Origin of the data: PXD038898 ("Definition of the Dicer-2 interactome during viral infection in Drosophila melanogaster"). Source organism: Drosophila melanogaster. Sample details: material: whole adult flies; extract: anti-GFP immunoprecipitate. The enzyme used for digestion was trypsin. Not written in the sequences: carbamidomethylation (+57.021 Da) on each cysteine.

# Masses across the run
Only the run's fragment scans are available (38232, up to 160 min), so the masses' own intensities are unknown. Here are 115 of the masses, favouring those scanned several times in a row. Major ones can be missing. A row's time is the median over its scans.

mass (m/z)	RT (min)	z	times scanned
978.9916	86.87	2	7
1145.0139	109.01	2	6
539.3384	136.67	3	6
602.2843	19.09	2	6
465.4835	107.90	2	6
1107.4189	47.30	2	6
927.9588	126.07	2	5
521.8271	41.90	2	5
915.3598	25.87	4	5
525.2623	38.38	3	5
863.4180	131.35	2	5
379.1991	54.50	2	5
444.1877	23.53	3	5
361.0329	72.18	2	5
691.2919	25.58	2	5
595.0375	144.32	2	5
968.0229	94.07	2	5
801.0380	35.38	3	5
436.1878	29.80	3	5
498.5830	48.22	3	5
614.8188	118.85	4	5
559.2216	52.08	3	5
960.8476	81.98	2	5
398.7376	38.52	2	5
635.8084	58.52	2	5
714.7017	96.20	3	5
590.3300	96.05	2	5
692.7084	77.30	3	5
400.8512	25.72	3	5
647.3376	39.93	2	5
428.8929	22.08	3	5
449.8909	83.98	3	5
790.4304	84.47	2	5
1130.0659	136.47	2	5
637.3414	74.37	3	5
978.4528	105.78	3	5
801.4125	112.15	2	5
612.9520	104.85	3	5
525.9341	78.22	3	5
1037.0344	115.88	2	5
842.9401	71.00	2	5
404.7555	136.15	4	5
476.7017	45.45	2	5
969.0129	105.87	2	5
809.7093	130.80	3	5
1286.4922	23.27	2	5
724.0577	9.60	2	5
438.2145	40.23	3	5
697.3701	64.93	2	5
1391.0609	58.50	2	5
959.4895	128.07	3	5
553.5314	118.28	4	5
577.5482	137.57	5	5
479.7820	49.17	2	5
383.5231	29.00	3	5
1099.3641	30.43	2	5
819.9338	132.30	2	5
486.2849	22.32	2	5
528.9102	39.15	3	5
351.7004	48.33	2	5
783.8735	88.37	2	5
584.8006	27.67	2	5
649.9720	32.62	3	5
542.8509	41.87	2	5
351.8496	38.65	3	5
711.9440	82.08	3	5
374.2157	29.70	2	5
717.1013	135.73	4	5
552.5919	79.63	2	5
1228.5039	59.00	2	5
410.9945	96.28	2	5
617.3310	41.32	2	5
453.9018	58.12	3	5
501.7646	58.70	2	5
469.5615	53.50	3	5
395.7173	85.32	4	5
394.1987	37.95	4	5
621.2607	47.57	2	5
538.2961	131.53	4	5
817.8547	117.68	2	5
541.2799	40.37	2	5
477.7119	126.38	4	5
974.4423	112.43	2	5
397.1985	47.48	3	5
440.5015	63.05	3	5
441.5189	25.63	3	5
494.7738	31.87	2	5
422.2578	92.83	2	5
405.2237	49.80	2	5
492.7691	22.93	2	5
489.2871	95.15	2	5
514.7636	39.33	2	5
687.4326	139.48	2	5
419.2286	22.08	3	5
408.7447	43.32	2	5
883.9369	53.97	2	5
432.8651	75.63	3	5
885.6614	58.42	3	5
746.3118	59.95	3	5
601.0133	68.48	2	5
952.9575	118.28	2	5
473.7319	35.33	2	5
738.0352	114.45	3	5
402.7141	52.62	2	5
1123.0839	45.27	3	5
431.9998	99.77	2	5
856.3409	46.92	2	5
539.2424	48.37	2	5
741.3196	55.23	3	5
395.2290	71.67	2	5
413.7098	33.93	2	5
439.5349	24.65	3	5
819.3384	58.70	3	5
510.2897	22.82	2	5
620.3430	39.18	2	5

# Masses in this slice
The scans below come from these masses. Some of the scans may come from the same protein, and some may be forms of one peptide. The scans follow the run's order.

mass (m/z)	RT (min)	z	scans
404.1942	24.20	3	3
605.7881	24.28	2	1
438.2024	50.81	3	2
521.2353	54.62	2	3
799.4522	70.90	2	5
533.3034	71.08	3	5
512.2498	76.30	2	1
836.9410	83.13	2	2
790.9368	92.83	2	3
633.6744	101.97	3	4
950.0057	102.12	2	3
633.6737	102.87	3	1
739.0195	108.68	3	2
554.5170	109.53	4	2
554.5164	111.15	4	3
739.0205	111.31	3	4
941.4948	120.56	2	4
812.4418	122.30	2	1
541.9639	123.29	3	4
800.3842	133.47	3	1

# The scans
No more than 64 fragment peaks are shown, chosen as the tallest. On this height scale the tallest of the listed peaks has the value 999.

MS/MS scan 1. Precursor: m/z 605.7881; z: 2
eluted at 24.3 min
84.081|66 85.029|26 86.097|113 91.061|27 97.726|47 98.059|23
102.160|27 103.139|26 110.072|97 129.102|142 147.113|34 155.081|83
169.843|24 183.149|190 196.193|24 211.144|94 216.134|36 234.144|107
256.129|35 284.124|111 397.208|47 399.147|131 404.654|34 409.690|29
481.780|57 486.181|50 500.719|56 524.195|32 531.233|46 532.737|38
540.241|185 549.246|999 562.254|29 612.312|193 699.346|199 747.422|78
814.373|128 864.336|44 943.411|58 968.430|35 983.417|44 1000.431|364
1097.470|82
Possible peptides:
1. LPGEDSPSGHSK (confident)
From: AP-3 complex subunit beta (rb-RA, A0A0C5K8A6)
Fragment assignments: 84.081 -> imm. K-NH3, 86.097 -> imm. L/I, 110.072 -> imm. H, 129.102 -> y1-H2O, 147.113 -> y1, 155.081 -> int PG, 183.149 -> a2, 211.144 -> b2, 216.134 -> y2-H2O, 234.144 -> y2, 284.124 -> int PGE, 397.208 -> b4, 486.181 -> int PGEDS, 500.719 -> y10^2, 532.737 -> b11^2, 540.241 -> y11-H2O^2, 549.246 -> y11^2, 612.312 -> y6, 699.346 -> y7, 814.373 -> y8, 943.411 -> y9, 983.417 -> y10-NH3, 1000.431 -> y10

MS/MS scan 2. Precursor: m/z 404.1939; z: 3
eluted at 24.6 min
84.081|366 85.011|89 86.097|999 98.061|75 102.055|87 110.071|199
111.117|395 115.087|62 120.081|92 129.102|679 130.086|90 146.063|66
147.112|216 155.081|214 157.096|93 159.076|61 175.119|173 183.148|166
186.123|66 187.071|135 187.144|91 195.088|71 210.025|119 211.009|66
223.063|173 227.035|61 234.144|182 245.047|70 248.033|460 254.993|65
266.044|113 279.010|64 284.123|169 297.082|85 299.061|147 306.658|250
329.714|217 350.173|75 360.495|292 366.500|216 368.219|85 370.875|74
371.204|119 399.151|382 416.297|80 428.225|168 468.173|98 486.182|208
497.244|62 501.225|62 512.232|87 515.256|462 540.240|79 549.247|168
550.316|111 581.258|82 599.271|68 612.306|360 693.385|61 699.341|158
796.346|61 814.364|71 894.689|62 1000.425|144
The same neutral mass as scan 1, in a different charge state and at about the same time. Shared peaks include that scan's y1, y2, y6, y7, y8, y10 and y11^2.
Possible peptides:
1. LPGEDSPSGHSK (confident)
From: AP-3 complex subunit beta (rb-RA, A0A0C5K8A6)
Fragment assignments: 84.081 -> imm. K-NH3, 86.097 -> imm. L/I, 102.055 -> imm. E, 110.071 -> imm. H, 129.102 -> y1-H2O, 130.086 -> y1-NH3, 147.112 -> y1, 155.081 -> int PG, 159.076 -> int GE-CO, 183.148 -> a2, 187.071 -> int GE, 195.088 -> int GH, 234.144 -> y2, 284.123 -> int PGE, 306.658 -> y6^2, 350.173 -> y7^2, 366.500 -> y11^3, 371.204 -> y3, 399.151 -> int PGED, 428.225 -> y4, 486.182 -> int PGEDS, 497.244 -> y5-H2O, 512.232 -> b5, 515.256 -> y5, 540.240 -> y11-H2O^2, 549.247 -> y11^2, 581.258 -> b6-H2O, 599.271 -> b6, 612.306 -> y6, 699.341 -> y7, 796.346 -> y8-H2O, 814.364 -> y8, 1000.425 -> y10

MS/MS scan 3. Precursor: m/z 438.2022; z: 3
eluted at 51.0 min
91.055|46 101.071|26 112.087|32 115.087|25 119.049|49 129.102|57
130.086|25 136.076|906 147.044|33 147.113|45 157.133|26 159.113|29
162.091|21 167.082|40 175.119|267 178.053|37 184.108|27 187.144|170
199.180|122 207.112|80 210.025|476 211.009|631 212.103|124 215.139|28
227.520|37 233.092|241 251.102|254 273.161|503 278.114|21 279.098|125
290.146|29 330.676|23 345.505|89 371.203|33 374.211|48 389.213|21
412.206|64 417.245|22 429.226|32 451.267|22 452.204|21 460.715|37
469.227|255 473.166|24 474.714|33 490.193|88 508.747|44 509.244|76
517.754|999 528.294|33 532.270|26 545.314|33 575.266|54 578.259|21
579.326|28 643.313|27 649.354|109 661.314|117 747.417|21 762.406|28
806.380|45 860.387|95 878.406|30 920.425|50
Possible peptides:
1. YDPNYDVRDR (confident)
From: AP-3 complex subunit beta (rb-RA, A0A0C5K8A6)
Fragment assignments: 112.087 -> imm. R-NH3, 136.076 -> imm. Y, 175.119 -> y1, 184.108 -> int PN-CO, 212.103 -> int PN, 251.102 -> a2, 273.161 -> y4^2, 278.114 -> int NY, 279.098 -> b2, 290.146 -> y2, 330.676 -> y5^2, 345.505 -> y8^3, 371.203 -> int DVR, 412.206 -> y6^2, 460.715 -> y7-NH3^2, 469.227 -> y7^2, 473.166 -> b4-NH3, 490.193 -> b4, 508.747 -> y8-H2O^2, 509.244 -> y8-NH3^2, 517.754 -> y8^2, 528.294 -> y4-NH3, 545.314 -> y4, 575.266 -> y9^2, 643.313 -> y5-NH3, 806.380 -> y6-NH3, 920.425 -> y7-NH3

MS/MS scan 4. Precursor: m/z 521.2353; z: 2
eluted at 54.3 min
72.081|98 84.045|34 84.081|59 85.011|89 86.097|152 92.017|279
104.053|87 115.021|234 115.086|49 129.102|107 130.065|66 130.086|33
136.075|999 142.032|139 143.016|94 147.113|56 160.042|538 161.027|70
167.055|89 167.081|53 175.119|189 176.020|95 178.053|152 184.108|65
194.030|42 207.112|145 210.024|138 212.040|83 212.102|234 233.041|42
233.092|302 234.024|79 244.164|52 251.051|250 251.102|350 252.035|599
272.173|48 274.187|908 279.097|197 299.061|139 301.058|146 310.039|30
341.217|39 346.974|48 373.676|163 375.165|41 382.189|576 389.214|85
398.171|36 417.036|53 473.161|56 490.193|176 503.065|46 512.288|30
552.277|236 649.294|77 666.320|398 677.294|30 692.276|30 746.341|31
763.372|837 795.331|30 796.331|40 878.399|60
Against scan 3, the neutral mass is about 271.13 Da lighter. The peaks in common include that scan's b2, b4 and y1. Shifted by that mass, divided by the ion's charge: that scan's y4 to 274.187 (y2 here), y8^2 to 382.189 (y6^2 here).
Possible peptides:
1. YDPNYDVR (confident)
From: AP-3 complex subunit beta (rb-RA, A0A0C5K8A6)
Fragment assignments: 72.081 -> imm. V, 136.075 -> imm. Y, 175.119 -> y1, 184.108 -> int PN-CO, 212.102 -> int PN, 251.102 -> a2, 274.187 -> y2, 279.097 -> b2, 373.676 -> y6-NH3^2, 375.165 -> int PNY, 382.189 -> y6^2, 389.214 -> y3, 473.161 -> b4-NH3, 490.193 -> b4, 552.277 -> y4, 649.294 -> y5-NH3, 666.320 -> y5, 746.341 -> y6-NH3, 763.372 -> y6, 878.399 -> y7

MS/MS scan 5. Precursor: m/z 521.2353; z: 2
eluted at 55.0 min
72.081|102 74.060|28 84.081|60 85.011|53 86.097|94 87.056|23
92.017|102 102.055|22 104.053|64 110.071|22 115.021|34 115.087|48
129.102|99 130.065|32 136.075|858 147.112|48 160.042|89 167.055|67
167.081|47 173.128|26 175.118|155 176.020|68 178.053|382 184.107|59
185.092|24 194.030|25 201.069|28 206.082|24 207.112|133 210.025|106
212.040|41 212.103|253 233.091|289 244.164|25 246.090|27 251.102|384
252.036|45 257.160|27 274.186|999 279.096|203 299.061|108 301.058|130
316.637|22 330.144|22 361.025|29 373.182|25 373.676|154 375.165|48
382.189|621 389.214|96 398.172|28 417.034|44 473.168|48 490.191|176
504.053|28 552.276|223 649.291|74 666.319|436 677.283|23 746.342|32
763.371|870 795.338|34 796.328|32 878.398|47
The same precursor as scan 4. The peaks in common include scan 4's y1, y2, y3, y4, y5, y6, y6^2 and y7.
Possible peptides:
1. YDPNYDVR (confident)
From: AP-3 complex subunit beta (rb-RA, A0A0C5K8A6)
Fragment assignments: 72.081 -> imm. V, 87.056 -> imm. N, 136.075 -> imm. Y, 175.118 -> y1, 184.107 -> int PN-CO, 212.103 -> int PN, 251.102 -> a2, 257.160 -> y2-NH3, 274.186 -> y2, 279.096 -> b2, 373.182 -> y6-H2O^2, 373.676 -> y6-NH3^2, 375.165 -> int PNY, 382.189 -> y6^2, 389.214 -> y3, 473.168 -> b4-NH3, 490.191 -> b4, 552.276 -> y4, 649.291 -> y5-NH3, 666.319 -> y5, 746.342 -> y6-NH3, 763.371 -> y6, 878.398 -> y7

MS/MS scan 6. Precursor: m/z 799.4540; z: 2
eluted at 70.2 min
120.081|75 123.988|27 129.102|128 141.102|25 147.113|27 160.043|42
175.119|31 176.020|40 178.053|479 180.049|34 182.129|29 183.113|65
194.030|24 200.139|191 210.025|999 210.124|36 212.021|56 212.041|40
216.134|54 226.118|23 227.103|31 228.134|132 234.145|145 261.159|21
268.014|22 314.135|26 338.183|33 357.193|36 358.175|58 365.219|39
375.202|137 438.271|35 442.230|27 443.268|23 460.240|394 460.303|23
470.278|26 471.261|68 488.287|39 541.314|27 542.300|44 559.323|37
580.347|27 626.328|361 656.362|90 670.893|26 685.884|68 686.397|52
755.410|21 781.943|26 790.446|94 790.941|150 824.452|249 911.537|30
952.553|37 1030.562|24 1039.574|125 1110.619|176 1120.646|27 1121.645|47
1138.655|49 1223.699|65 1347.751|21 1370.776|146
Possible peptides:
1. QVFLASKPAPVPESK (confident)
From: AP-3 complex subunit beta (rb-RA, A0A0C5K8A6)
Fragment assignments: 120.081 -> imm. F, 129.102 -> y1-H2O, 147.113 -> y1, 200.139 -> a2, 210.124 -> b2-H2O, 216.134 -> y2-H2O, 227.103 -> int PE, 228.134 -> b2, 234.145 -> y2, 261.159 -> int FL, 314.135 -> int PES, 357.193 -> b3-H2O, 358.175 -> b3-NH3, 365.219 -> int PAPV, 375.202 -> b3, 442.230 -> y4-H2O, 460.240 -> y4, 470.278 -> b4-H2O, 471.261 -> b4-NH3, 488.287 -> b4, 541.314 -> b5-H2O, 542.300 -> b5-NH3, 559.323 -> b5, 656.362 -> y6, 685.884 -> y13^2, 790.446 -> p-H2O^2, 790.941 -> p-NH3^2, 824.452 -> y8, 952.553 -> y9, 1110.619 -> y11, 1120.646 -> b11-H2O, 1121.645 -> b11-NH3, 1138.655 -> b11, 1223.699 -> y12, 1370.776 -> y13

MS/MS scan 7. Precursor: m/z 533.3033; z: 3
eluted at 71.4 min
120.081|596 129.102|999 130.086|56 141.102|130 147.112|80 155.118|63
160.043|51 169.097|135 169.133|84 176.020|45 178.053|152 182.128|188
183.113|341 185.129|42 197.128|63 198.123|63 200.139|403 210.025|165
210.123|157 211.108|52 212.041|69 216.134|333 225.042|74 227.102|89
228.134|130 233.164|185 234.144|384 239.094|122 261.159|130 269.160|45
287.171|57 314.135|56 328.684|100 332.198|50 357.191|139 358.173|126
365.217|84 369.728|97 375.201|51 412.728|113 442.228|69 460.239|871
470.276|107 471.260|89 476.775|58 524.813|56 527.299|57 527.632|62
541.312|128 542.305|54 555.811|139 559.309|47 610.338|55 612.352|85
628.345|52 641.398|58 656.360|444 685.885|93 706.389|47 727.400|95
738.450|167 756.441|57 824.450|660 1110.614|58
Same neutral mass as scan 6, at another charge. Recurring here: scan 6's b3, y1, y2, y4, y6, y8, y11 and y13^2.
Possible peptides:
1. QVFLASKPAPVPESK (confident)
From: AP-3 complex subunit beta (rb-RA, A0A0C5K8A6)
Fragment assignments: 120.081 -> imm. F, 129.102 -> y1-H2O, 130.086 -> y1-NH3, 141.102 -> int PA-CO, 147.112 -> y1, 169.097 -> int PA, 169.133 -> int PV-CO, 185.129 -> int LA, 197.128 -> int PV, 200.139 -> a2, 210.123 -> b2-H2O, 211.108 -> b2-NH3, 216.134 -> y2-H2O, 227.102 -> int PE, 228.134 -> b2, 233.164 -> int FL-CO, 234.144 -> y2, 261.159 -> int FL, 269.160 -> int ASK-H2O, 287.171 -> int ASK, 314.135 -> int PES, 328.684 -> y6^2, 332.198 -> int FLA, 357.191 -> b3-H2O, 358.173 -> b3-NH3, 365.217 -> int PAPV, 375.201 -> b3, 412.728 -> y8^2, 442.228 -> y4-H2O, 460.239 -> y4, 470.276 -> b4-H2O, 471.260 -> b4-NH3, 476.775 -> y9^2, 527.299 -> p-H2O^3, 527.632 -> p-NH3^3, 541.312 -> b5-H2O, 555.811 -> y11^2, 559.309 -> y5, 612.352 -> y12^2, 628.345 -> b6-H2O, 656.360 -> y6, 685.885 -> y13^2, 727.400 -> y7, 756.441 -> b7-H2O, 824.450 -> y8, 1110.614 -> y11

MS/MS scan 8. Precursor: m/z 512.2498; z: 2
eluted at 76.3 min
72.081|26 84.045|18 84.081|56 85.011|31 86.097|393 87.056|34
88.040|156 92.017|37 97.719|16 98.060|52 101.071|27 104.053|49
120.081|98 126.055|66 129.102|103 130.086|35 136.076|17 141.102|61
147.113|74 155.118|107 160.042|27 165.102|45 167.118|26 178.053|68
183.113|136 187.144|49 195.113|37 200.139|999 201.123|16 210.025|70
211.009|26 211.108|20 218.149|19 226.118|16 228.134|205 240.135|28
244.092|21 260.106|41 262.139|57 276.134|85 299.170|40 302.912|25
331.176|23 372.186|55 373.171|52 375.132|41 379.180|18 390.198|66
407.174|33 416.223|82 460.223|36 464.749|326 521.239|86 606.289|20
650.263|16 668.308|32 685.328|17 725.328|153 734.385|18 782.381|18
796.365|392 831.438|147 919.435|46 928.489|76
Possible peptides:
1. NIAGFMQDK (confident)
From: AP-3 complex subunit beta (rb-RA, A0A0C5K8A6)
Fragment assignments: 84.045 -> imm. Q-NH3, 84.081 -> imm. K-NH3, 86.097 -> imm. L/I, 87.056 -> a1, 88.040 -> imm. D, 101.071 -> imm. Q, 104.053 -> imm. M, 120.081 -> imm. F, 129.102 -> y1-H2O, 130.086 -> y1-NH3, 147.113 -> y1, 200.139 -> a2, 211.108 -> b2-NH3, 228.134 -> b2, 244.092 -> int QD, 260.106 -> int MQ, 262.139 -> y2, 276.134 -> int AGF, 299.170 -> b3, 372.186 -> y3-H2O, 373.171 -> y3-NH3, 375.132 -> int MQD, 390.198 -> y3, 407.174 -> int FMQ, 521.239 -> y4, 668.308 -> y5, 725.328 -> y6, 796.365 -> y7

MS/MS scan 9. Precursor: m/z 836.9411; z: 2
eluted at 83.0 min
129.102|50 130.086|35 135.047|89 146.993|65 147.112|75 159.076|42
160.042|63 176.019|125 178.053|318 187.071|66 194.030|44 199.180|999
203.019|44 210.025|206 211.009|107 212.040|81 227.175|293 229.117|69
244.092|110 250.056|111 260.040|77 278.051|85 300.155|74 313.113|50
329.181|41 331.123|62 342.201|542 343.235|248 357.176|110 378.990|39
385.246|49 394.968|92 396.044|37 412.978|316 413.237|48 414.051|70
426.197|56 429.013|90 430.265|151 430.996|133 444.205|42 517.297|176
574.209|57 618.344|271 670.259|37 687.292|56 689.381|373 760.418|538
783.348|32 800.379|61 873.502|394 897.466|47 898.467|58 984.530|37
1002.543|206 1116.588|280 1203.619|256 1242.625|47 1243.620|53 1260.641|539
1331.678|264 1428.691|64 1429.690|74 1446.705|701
Possible peptides:
1. LIDAGSNELAATSSPVK (confident)
From: AP-3 complex subunit beta (rb-RA, A0A0C5K8A6)
Fragment assignments: 129.102 -> y1-H2O, 130.086 -> y1-NH3, 147.112 -> y1, 159.076 -> int DA-CO, 187.071 -> int DA, 199.180 -> a2, 227.175 -> b2, 229.117 -> int ID, 244.092 -> int NE, 300.155 -> int IDA, 313.113 -> int SNE-H2O, 331.123 -> int SNE, 342.201 -> b3, 343.235 -> y3, 357.176 -> int NEL, 385.246 -> a4, 413.237 -> b4, 430.265 -> y4, 444.205 -> int SNEL, 517.297 -> y5, 618.344 -> y6, 689.381 -> y7, 760.418 -> y8, 783.348 -> b8-NH3, 800.379 -> b8, 873.502 -> y9, 984.530 -> y10-H2O, 1002.543 -> y10, 1116.588 -> y11, 1203.619 -> y12, 1242.625 -> y13-H2O, 1243.620 -> b13, 1260.641 -> y13, 1331.678 -> y14, 1428.691 -> y15-H2O, 1429.690 -> y15-NH3, 1446.705 -> y15

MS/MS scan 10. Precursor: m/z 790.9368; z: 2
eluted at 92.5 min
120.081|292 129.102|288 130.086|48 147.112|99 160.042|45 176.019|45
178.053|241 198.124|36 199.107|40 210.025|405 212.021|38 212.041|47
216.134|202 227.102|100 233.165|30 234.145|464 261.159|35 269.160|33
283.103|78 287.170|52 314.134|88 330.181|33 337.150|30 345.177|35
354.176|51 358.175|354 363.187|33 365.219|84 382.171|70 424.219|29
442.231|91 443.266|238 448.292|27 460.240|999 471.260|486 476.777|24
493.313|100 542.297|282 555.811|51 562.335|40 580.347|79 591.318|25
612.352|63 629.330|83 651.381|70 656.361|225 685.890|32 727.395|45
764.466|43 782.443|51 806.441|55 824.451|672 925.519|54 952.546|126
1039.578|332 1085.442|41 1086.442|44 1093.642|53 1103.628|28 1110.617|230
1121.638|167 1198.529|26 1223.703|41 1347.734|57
Against scan 7, this peptide measures about 17.03 Da lighter. Shared peaks include scan 7's y6, y7, y8, y9^2, y11, y11^2, y12^2 and y13^2. Shifted by that mass: that scan's b3 to 358.175.
Possible peptides:
1. [-17.0265]-QVFLASKPAPVPESK (confident)
From: AP-3 complex subunit beta (rb-RA, A0A0C5K8A6)
Fragment assignments: 120.081 -> imm. F, 129.102 -> y1-H2O, 130.086 -> y1-NH3, 147.112 -> y1, 199.107 -> int PE-CO, 216.134 -> y2-H2O, 227.102 -> int PE, 233.165 -> int FL-CO, 234.145 -> y2, 261.159 -> int FL, 269.160 -> int ASK-H2O, 287.170 -> int ASK, 314.134 -> int PES, 330.181 -> a3, 345.177 -> y3-H2O, 358.175 -> b3, 363.187 -> y3, 365.219 -> int PAPV, 442.231 -> y4-H2O, 443.266 -> a4, 460.240 -> y4, 471.260 -> b4, 476.777 -> y9^2, 542.297 -> b5, 555.811 -> y11^2, 612.352 -> y12^2, 629.330 -> b6, 656.361 -> y6, 685.890 -> y13^2, 727.395 -> y7, 806.441 -> y8-H2O, 824.451 -> y8, 925.519 -> b9, 952.546 -> y9, 1039.578 -> y10, 1093.642 -> a11, 1103.628 -> b11-H2O, 1110.617 -> y11, 1121.638 -> b11, 1223.703 -> y12, 1347.734 -> b13

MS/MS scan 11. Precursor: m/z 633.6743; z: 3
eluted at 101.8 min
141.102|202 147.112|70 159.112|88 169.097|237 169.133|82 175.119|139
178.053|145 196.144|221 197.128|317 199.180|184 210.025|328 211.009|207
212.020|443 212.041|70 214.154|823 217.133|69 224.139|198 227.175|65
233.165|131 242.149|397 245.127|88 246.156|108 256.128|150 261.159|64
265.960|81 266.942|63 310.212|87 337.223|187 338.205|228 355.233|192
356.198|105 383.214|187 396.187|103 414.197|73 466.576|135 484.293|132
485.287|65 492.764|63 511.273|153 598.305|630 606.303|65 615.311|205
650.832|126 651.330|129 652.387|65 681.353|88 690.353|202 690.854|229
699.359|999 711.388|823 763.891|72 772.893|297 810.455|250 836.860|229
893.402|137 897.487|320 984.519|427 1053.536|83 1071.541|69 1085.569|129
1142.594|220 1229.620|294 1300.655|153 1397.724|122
Possible peptides:
1. QIIFPASGTSSVLSQHAR (confident)
From: AP-3 complex subunit beta (rb-RA, A0A0C5K8A6)
Fragment assignments: 141.102 -> int PA-CO, 169.097 -> int PA, 175.119 -> y1, 199.180 -> int II-CO, 214.154 -> a2, 217.133 -> int FP-CO, 224.139 -> b2-H2O, 227.175 -> int II, 233.165 -> int IF-CO, 242.149 -> b2, 245.127 -> int FP, 246.156 -> y2, 256.128 -> int PAS, 261.159 -> int IF, 337.223 -> b3-H2O, 338.205 -> b3-NH3, 355.233 -> b3, 356.198 -> y6^2, 383.214 -> y3, 414.197 -> int PASGT, 484.293 -> b4-H2O, 492.764 -> y9^2, 511.273 -> y4, 598.305 -> y5, 606.303 -> y12-H2O^2, 615.311 -> y12^2, 650.832 -> y13^2, 651.330 -> y13^2 iso1, 690.353 -> y14-H2O^2, 690.854 -> y14-H2O^2 iso1, 699.359 -> y14^2, 711.388 -> y6, 763.891 -> y15-H2O^2, 772.893 -> y15^2, 810.455 -> y7, 897.487 -> y8, 984.519 -> y9, 1071.541 -> b11-H2O, 1085.569 -> y10, 1142.594 -> y11, 1229.620 -> y12, 1300.655 -> y13

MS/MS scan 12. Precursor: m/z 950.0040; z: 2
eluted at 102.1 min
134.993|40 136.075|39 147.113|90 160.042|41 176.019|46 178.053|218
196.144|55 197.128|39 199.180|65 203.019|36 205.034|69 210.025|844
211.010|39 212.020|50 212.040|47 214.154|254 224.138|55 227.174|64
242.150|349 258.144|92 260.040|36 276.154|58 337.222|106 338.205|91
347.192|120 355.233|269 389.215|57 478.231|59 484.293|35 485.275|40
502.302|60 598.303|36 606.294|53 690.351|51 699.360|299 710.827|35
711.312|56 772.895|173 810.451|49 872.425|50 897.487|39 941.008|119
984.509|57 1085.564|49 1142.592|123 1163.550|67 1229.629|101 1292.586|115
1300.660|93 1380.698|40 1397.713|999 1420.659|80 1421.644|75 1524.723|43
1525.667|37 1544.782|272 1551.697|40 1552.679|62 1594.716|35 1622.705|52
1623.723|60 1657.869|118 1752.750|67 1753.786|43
Same neutral mass as scan 11, at another charge and at about the same time. The peaks in common include that scan's y8, y9, y10, y11, y12, y13, y14^2 and y15^2.
Possible peptides:
1. QIIFPASGTSSVLSQHAR (confident)
From: AP-3 complex subunit beta (rb-RA, A0A0C5K8A6)
Fragment assignments: 214.154 -> a2, 224.138 -> b2-H2O, 242.150 -> b2, 337.222 -> b3-H2O, 338.205 -> b3-NH3, 355.233 -> b3, 484.293 -> b4-H2O, 485.275 -> b4-NH3, 502.302 -> b4, 598.303 -> y5, 690.351 -> y14-H2O^2, 699.360 -> y14^2, 772.895 -> y15^2, 810.451 -> y7, 897.487 -> y8, 941.008 -> p-H2O^2, 984.509 -> y9, 1085.564 -> y10, 1142.592 -> y11, 1229.629 -> y12, 1300.660 -> y13, 1380.698 -> y14-NH3, 1397.713 -> y14, 1544.782 -> y15, 1657.869 -> y16
Apparently also in the isolation window: ILNEMRDQYEQMAEK, charge 2, m/z 949.44; its peaks: 147.113 -> y1, 227.174 -> b2, 276.154 -> y2, 347.192 -> y3, 478.231 -> y4, 606.294 -> y5, 872.425 -> b7, 1163.550 -> b9, 1292.586 -> b10, 1420.659 -> b11, 1551.697 -> b12

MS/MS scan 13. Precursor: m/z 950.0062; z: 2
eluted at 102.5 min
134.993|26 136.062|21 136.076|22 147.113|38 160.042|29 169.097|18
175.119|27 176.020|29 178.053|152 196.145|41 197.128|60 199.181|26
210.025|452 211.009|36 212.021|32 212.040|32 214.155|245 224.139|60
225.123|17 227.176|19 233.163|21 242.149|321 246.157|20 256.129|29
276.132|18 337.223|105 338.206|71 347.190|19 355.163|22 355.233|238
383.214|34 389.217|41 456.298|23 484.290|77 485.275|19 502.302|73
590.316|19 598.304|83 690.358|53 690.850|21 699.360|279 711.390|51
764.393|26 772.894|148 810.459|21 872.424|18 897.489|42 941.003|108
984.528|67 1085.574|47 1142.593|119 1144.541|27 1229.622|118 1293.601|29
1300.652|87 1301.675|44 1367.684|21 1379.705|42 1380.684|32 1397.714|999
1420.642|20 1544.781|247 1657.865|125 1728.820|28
Same neutral mass as scan 11, in a different charge state. Recurring here: that scan's y8, y9, y10, y11, y12, y13, y14^2 and y15^2.
Possible peptides:
1. QIIFPASGTSSVLSQHAR (confident)
From: AP-3 complex subunit beta (rb-RA, A0A0C5K8A6)
Fragment assignments: 169.097 -> int PA, 175.119 -> y1, 199.181 -> int II-CO, 214.155 -> a2, 224.139 -> b2-H2O, 225.123 -> b2-NH3, 227.176 -> int II, 242.149 -> b2, 246.157 -> y2, 256.129 -> int PAS, 337.223 -> b3-H2O, 338.206 -> b3-NH3, 355.233 -> b3, 383.214 -> y3, 484.290 -> b4-H2O, 485.275 -> b4-NH3, 502.302 -> b4, 598.304 -> y5, 690.358 -> y14-H2O^2, 690.850 -> y14-NH3^2, 699.360 -> y14^2, 711.390 -> y6, 772.894 -> y15^2, 810.459 -> y7, 897.489 -> y8, 941.003 -> p-H2O^2, 984.528 -> y9, 1085.574 -> y10, 1142.593 -> y11, 1229.622 -> y12, 1300.652 -> y13, 1379.705 -> y14-H2O, 1380.684 -> y14-NH3, 1397.714 -> y14, 1544.781 -> y15, 1657.865 -> y16

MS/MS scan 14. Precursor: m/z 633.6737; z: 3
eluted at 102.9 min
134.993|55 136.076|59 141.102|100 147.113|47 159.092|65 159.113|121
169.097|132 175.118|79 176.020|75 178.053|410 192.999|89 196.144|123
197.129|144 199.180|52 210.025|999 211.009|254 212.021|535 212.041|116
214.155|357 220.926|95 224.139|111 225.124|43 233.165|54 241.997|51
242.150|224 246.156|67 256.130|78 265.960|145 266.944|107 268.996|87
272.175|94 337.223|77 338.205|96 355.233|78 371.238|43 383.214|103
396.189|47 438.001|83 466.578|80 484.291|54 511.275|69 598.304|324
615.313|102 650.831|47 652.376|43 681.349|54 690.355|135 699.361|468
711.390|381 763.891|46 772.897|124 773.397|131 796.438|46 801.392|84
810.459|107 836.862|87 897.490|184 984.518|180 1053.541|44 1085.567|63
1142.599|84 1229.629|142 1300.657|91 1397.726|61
The same neutral mass as scan 13, at another charge and at about the same time. Recurring here: scan 13's y9, y10, y11, y12, y13, y14, y14^2 and y15^2.
Possible peptides:
1. QIIFPASGTSSVLSQHAR (confident)
From: AP-3 complex subunit beta (rb-RA, A0A0C5K8A6)
Fragment assignments: 141.102 -> int PA-CO, 169.097 -> int PA, 175.118 -> y1, 214.155 -> a2, 224.139 -> b2-H2O, 225.124 -> b2-NH3, 242.150 -> b2, 246.156 -> y2, 256.130 -> int PAS, 337.223 -> b3-H2O, 338.205 -> b3-NH3, 355.233 -> b3, 383.214 -> y3, 484.291 -> b4-H2O, 511.275 -> y4, 598.304 -> y5, 615.313 -> y12^2, 650.831 -> y13^2, 652.376 -> b6-H2O, 690.355 -> y14-H2O^2, 699.361 -> y14^2, 711.390 -> y6, 763.891 -> y15-H2O^2, 772.897 -> y15^2, 773.397 -> y15^2 iso1, 796.438 -> b8-H2O, 810.459 -> y7, 897.490 -> y8, 984.518 -> y9, 1085.567 -> y10, 1142.599 -> y11, 1229.629 -> y12, 1300.657 -> y13, 1397.726 -> y14

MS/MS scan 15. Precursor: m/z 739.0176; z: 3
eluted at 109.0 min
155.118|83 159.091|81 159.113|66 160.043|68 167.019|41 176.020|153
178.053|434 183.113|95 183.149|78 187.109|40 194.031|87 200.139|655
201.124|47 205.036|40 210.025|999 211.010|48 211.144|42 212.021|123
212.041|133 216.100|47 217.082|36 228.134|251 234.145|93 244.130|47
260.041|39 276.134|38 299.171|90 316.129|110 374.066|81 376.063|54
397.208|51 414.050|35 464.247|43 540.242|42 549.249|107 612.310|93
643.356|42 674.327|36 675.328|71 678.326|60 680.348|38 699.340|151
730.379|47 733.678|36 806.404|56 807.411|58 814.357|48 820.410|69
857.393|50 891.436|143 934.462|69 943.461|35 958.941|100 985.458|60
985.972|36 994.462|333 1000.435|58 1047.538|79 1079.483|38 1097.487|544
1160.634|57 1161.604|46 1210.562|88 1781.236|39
Relative to scan 1, the neutral mass is about 1004.47 Da heavier. The peaks in common include that scan's y2, y6, y7, y10 and y11^2.
Possible peptides:
1. NIAGFMQDKLPGEDSPSGHSK (fairly confident)
From: AP-3 complex subunit beta (rb-RA, A0A0C5K8A6)
Fragment assignments: 200.139 -> a2, 228.134 -> b2, 234.145 -> y2, 276.134 -> int AGF, 299.171 -> b3, 397.208 -> int LPGE, 540.242 -> y11-H2O^2, 549.249 -> y11^2, 612.310 -> y6, 699.340 -> y7, 958.941 -> y18^2, 985.458 -> y19-H2O^2, 994.462 -> y19^2, 1000.435 -> y10, 1079.483 -> y11-H2O, 1097.487 -> y11, 1210.562 -> y12
Apparently also in the isolation window: WELLQQVDTSTR, charge 2, m/z 738.38; its peaks: 316.129 -> b2, 464.247 -> y4, 806.404 -> y7, 934.462 -> y8, 1047.538 -> y9

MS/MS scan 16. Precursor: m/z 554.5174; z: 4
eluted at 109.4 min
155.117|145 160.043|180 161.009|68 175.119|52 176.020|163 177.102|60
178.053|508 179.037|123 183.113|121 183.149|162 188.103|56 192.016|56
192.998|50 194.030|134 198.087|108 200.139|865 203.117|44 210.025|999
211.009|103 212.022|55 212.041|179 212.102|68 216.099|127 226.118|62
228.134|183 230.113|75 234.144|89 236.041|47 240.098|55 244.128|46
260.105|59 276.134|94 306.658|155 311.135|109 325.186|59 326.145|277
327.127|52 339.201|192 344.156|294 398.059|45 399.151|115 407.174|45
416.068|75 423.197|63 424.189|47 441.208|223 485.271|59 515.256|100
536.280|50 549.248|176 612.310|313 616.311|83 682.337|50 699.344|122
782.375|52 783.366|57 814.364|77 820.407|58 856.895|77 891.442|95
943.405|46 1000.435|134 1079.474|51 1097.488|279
Same neutral mass as scan 15, at another charge and at about the same time. Recurring here: scan 15's b2, y2, y6, y7, y10, y11 and y11^2.
Possible peptides:
1. NIAGFMQDKLPGEDSPSGHSK (confident)
From: AP-3 complex subunit beta (rb-RA, A0A0C5K8A6)
Fragment assignments: 177.102 -> y3-H2O^2, 200.139 -> a2, 228.134 -> b2, 234.144 -> y2, 276.134 -> int AGF, 306.658 -> y6^2, 399.151 -> int PGED, 407.174 -> int FMQ, 485.271 -> int QDKL, 515.256 -> y5, 549.248 -> y11^2, 612.310 -> y6, 699.344 -> y7, 782.375 -> y15-H2O^2, 814.364 -> y8, 856.895 -> y16^2, 943.405 -> y9, 1000.435 -> y10, 1079.474 -> y11-H2O, 1097.488 -> y11

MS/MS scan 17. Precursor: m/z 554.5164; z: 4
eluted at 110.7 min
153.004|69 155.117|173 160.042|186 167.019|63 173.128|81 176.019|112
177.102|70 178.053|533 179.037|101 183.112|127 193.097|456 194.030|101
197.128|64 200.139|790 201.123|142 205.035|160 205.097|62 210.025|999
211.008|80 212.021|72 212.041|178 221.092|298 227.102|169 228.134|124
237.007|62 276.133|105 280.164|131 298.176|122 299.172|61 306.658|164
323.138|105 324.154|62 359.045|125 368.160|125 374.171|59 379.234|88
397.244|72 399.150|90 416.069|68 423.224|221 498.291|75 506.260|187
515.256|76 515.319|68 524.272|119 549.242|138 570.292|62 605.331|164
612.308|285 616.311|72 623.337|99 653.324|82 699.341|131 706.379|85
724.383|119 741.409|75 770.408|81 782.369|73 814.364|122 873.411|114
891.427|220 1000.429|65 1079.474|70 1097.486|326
Same precursor as scan 16. Shared peaks include scan 16's y5, y6, y6^2, y7, y8, y10, y11 and y11^2.
Possible peptides:
1. NIAGFMQDKLPGEDSPSGHSK (fairly confident)
From: AP-3 complex subunit beta (rb-RA, A0A0C5K8A6)
Fragment assignments: 177.102 -> y3-H2O^2, 200.139 -> a2, 228.134 -> b2, 276.133 -> int AGF, 299.172 -> b3, 306.658 -> y6^2, 399.150 -> int PGED, 515.256 -> y5, 549.242 -> y11^2, 612.308 -> y6, 699.341 -> y7, 782.369 -> y15-H2O^2, 814.364 -> y8, 1000.429 -> y10, 1079.474 -> y11-H2O, 1097.486 -> y11

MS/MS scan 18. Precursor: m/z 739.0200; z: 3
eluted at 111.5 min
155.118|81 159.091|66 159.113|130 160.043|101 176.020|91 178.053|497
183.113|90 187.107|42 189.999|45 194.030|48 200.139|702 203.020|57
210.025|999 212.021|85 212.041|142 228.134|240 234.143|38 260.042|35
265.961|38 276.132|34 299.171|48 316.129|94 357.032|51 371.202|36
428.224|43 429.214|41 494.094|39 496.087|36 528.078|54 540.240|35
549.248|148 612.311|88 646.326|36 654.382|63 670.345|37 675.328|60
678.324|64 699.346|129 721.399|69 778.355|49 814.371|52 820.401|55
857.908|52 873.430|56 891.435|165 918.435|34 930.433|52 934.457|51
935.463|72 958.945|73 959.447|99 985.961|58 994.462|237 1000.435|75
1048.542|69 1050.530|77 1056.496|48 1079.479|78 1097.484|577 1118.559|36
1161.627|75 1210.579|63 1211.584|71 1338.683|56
The same neutral mass as scan 17, at another charge. Shared peaks include scan 17's b2, b3, y6, y7, y8, y10, y11 and y11^2.
Possible peptides:
1. NIAGFMQDKLPGEDSPSGHSK (confident)
From: AP-3 complex subunit beta (rb-RA, A0A0C5K8A6)
Fragment assignments: 200.139 -> a2, 228.134 -> b2, 234.143 -> y2, 276.132 -> int AGF, 299.171 -> b3, 371.202 -> y3, 428.224 -> y4, 540.240 -> y11-H2O^2, 549.248 -> y11^2, 612.311 -> y6, 699.346 -> y7, 814.371 -> y8, 930.433 -> y17^2, 958.945 -> y18^2, 959.447 -> y18^2 iso1, 985.961 -> y19-NH3^2, 994.462 -> y19^2, 1000.435 -> y10, 1079.479 -> y11-H2O, 1097.484 -> y11, 1118.559 -> b10, 1210.579 -> y12, 1211.584 -> y12 iso1, 1338.683 -> y13

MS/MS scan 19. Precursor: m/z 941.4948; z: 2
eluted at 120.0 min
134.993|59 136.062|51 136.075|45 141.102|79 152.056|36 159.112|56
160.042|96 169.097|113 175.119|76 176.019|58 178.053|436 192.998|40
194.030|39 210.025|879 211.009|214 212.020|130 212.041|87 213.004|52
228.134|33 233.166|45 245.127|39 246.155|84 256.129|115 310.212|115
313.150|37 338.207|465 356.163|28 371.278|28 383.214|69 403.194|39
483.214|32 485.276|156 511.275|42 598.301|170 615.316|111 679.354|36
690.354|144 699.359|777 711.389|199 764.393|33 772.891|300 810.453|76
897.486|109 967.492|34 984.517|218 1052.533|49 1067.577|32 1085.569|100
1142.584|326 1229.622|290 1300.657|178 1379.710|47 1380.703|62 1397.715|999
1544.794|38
Relative to scan 12, the neutral mass is about 17.02 Da lighter. Shared peaks include scan 12's y10, y11, y12, y13, y14, y14^2, y15 and y15^2. Moved by the same mass: scan 12's b3 to 338.207, b4 to 485.276.
Possible peptides:
1. [-17.0265]-QIIFPASGTSSVLSQHAR (confident)
From: AP-3 complex subunit beta (rb-RA, A0A0C5K8A6)
Fragment assignments: 141.102 -> int PA-CO, 169.097 -> int PA, 175.119 -> y1, 245.127 -> int FP, 246.155 -> y2, 256.129 -> int PAS, 310.212 -> a3, 313.150 -> int PASG, 338.207 -> b3, 383.214 -> y3, 403.194 -> int FPAS, 485.276 -> b4, 511.275 -> y4, 598.301 -> y5, 615.316 -> y12^2, 690.354 -> y14-H2O^2, 699.359 -> y14^2, 711.389 -> y6, 772.891 -> y15^2, 810.453 -> y7, 897.486 -> y8, 967.492 -> b10-H2O, 984.517 -> y9, 1085.569 -> y10, 1142.584 -> y11, 1229.622 -> y12, 1300.657 -> y13, 1379.710 -> y14-H2O, 1380.703 -> y14-NH3, 1397.715 -> y14, 1544.794 -> y15

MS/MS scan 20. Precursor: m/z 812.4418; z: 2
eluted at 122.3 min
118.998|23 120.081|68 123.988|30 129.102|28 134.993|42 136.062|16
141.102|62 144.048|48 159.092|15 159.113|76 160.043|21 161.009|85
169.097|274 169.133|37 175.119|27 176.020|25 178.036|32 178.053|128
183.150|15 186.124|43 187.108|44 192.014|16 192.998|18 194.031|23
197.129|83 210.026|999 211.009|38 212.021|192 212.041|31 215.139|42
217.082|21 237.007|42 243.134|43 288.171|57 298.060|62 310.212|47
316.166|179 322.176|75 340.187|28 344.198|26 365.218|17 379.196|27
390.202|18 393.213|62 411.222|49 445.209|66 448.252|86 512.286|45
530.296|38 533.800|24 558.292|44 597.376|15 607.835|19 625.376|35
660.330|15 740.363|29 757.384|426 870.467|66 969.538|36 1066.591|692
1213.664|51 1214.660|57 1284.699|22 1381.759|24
Possible peptides:
1. ELPAFPVIPPDSSVR (confident)
From: AP-3 complex subunit beta (rb-RA, A0A0C5K8A6)
Fragment assignments: 120.081 -> imm. F, 175.119 -> y1, 215.139 -> a2, 243.134 -> b2, 310.212 -> int PVI, 316.166 -> int PAF, 322.176 -> b3-H2O, 340.187 -> b3, 344.198 -> int FPV, 379.196 -> y7^2, 393.213 -> b4-H2O, 411.222 -> b4, 448.252 -> y4, 512.286 -> int PAFPV, 530.296 -> a5, 533.800 -> y10^2, 558.292 -> b5, 660.330 -> y6, 740.363 -> y7-NH3, 757.384 -> y7, 870.467 -> y8, 969.538 -> y9, 1066.591 -> y10, 1213.664 -> y11, 1214.660 -> y11 iso1, 1284.699 -> y12, 1381.759 -> y13

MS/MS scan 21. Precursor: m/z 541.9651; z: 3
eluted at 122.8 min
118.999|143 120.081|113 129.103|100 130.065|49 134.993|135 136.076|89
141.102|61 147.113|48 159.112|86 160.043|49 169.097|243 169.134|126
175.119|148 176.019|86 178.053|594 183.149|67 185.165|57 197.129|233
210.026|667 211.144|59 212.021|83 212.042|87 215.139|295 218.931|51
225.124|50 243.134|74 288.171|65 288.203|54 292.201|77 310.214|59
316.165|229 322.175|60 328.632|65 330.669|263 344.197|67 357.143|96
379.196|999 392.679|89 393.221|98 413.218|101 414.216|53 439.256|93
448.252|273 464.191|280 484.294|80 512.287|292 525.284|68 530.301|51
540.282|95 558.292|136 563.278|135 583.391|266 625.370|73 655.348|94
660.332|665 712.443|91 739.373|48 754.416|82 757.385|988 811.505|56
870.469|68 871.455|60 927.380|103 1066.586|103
Same neutral mass as scan 20, in a different charge state and at about the same time. The peaks in common include that scan's b5, y1, y4, y6, y7, y7^2, y8 and y10.
Possible peptides:
1. ELPAFPVIPPDSSVR (confident)
From: AP-3 complex subunit beta (rb-RA, A0A0C5K8A6)
Fragment assignments: 120.081 -> imm. F, 141.102 -> int PA-CO, 169.097 -> int PA, 169.134 -> int PV-CO, 175.119 -> y1, 183.149 -> int LP-CO, 197.129 -> int PV, 211.144 -> int LP, 215.139 -> a2, 225.124 -> b2-H2O, 243.134 -> b2, 310.214 -> int PVI, 316.165 -> int PAF, 322.175 -> b3-H2O, 330.669 -> y6^2, 344.197 -> y3-NH3, 379.196 -> y7^2, 413.218 -> int PAFP, 448.252 -> y4, 512.287 -> int PAFPV, 525.284 -> y10-NH3^2, 530.301 -> a5, 540.282 -> b5-H2O, 558.292 -> b5, 563.278 -> y5, 625.370 -> int PAFPVI, 655.348 -> b6, 660.332 -> y6, 739.373 -> y7-H2O, 754.416 -> b7, 757.385 -> y7, 870.469 -> y8, 1066.586 -> y10

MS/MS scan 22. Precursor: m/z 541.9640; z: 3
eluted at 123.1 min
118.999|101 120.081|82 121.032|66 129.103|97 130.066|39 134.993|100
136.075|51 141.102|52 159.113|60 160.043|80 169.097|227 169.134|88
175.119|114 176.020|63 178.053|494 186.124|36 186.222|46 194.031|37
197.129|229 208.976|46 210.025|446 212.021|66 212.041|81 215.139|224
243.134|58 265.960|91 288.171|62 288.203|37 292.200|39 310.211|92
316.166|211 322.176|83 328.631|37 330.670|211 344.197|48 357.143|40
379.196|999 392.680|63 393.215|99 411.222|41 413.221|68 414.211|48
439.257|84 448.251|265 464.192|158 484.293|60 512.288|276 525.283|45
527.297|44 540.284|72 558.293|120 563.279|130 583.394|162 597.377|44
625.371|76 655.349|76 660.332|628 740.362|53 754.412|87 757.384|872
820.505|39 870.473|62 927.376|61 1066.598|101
Same neutral mass as scan 20, at another charge. The peaks in common include scan 20's b5, y1, y4, y6, y7, y7^2, y8 and y10.
Possible peptides:
1. ELPAFPVIPPDSSVR (confident)
From: AP-3 complex subunit beta (rb-RA, A0A0C5K8A6)
Fragment assignments: 120.081 -> imm. F, 141.102 -> int PA-CO, 169.097 -> int PA, 169.134 -> int PV-CO, 175.119 -> y1, 197.129 -> int PV, 215.139 -> a2, 243.134 -> b2, 310.211 -> int PVI, 316.166 -> int PAF, 322.176 -> b3-H2O, 330.670 -> y6^2, 344.197 -> y3-NH3, 379.196 -> y7^2, 393.215 -> b4-H2O, 411.222 -> b4, 413.221 -> int PAFP, 448.251 -> y4, 512.288 -> int PAFPV, 525.283 -> y10-NH3^2, 540.284 -> b5-H2O, 558.293 -> b5, 563.279 -> y5, 625.371 -> int PAFPVI, 655.349 -> b6, 660.332 -> y6, 740.362 -> y7-NH3, 754.412 -> b7, 757.384 -> y7, 870.473 -> y8, 1066.598 -> y10

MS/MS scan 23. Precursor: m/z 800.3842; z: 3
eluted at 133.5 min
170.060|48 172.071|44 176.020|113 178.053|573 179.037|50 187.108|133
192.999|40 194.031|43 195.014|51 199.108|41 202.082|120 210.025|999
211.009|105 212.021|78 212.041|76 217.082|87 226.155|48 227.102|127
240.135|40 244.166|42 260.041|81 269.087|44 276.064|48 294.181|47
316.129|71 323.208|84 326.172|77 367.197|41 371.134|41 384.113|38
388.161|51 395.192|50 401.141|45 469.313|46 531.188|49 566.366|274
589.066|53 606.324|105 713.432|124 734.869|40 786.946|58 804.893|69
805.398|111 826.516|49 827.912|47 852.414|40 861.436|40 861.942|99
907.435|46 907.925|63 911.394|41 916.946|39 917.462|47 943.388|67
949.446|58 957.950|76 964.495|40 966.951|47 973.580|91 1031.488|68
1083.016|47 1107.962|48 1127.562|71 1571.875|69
Possible peptides:
1. DGNNFQLGSLSHYLNMPAAGYK with an M+2 precursor (fairly confident)
From: AP-3 complex subunit beta (rb-RA, A0A0C5K8A6)
Fragment assignments: 269.087 -> b3-H2O, 367.197 -> y3, 384.113 -> b4-NH3, 401.141 -> b4, 531.188 -> b5-NH3, 606.324 -> y6, 804.893 -> y15^2, 805.398 -> y15^2 iso1, 861.436 -> y16^2, 861.942 -> y16^2 iso1, 916.946 -> y17-NH3^2, 964.495 -> y9, 1127.562 -> y10

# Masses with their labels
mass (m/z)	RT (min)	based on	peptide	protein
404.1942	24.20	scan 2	LPGEDSPSGHSK	rb-RA
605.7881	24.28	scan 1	LPGEDSPSGHSK	rb-RA
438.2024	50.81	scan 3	YDPNYDVRDR	rb-RA
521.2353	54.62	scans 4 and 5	YDPNYDVR	rb-RA
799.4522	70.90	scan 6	QVFLASKPAPVPESK	rb-RA
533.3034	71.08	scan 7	QVFLASKPAPVPESK	rb-RA
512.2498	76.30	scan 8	NIAGFMQDK	rb-RA
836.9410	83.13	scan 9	LIDAGSNELAATSSPVK	rb-RA
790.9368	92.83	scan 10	[-17.0265]-QVFLASKPAPVPESK	rb-RA
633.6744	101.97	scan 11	QIIFPASGTSSVLSQHAR	rb-RA
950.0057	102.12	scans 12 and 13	QIIFPASGTSSVLSQHAR	rb-RA
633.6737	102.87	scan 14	QIIFPASGTSSVLSQHAR	rb-RA
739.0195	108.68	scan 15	NIAGFMQDKLPGEDSPSGHSK	rb-RA
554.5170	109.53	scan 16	NIAGFMQDKLPGEDSPSGHSK	rb-RA
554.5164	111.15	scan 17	NIAGFMQDKLPGEDSPSGHSK	rb-RA
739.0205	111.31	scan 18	NIAGFMQDKLPGEDSPSGHSK	rb-RA
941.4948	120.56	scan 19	[-17.0265]-QIIFPASGTSSVLSQHAR	rb-RA
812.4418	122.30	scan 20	ELPAFPVIPPDSSVR	rb-RA
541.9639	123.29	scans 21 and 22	ELPAFPVIPPDSSVR	rb-RA
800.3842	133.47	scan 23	DGNNFQLGSLSHYLNMPAAGYK with an M+2 precursor	rb-RA

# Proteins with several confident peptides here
- Scans 1, 2, 3, 4, 5, 6, 7, 8, 9, 10, 11, 12, 13, 14, 15, 16, 17, 18, 19, 20, 21, 22 and 23: 10 peptides of AP-3 complex subunit beta (rb-RA, A0A0C5K8A6). These scans cover residues 600-609, 615-647, 650-707 and 783-799 of its 1178 residues.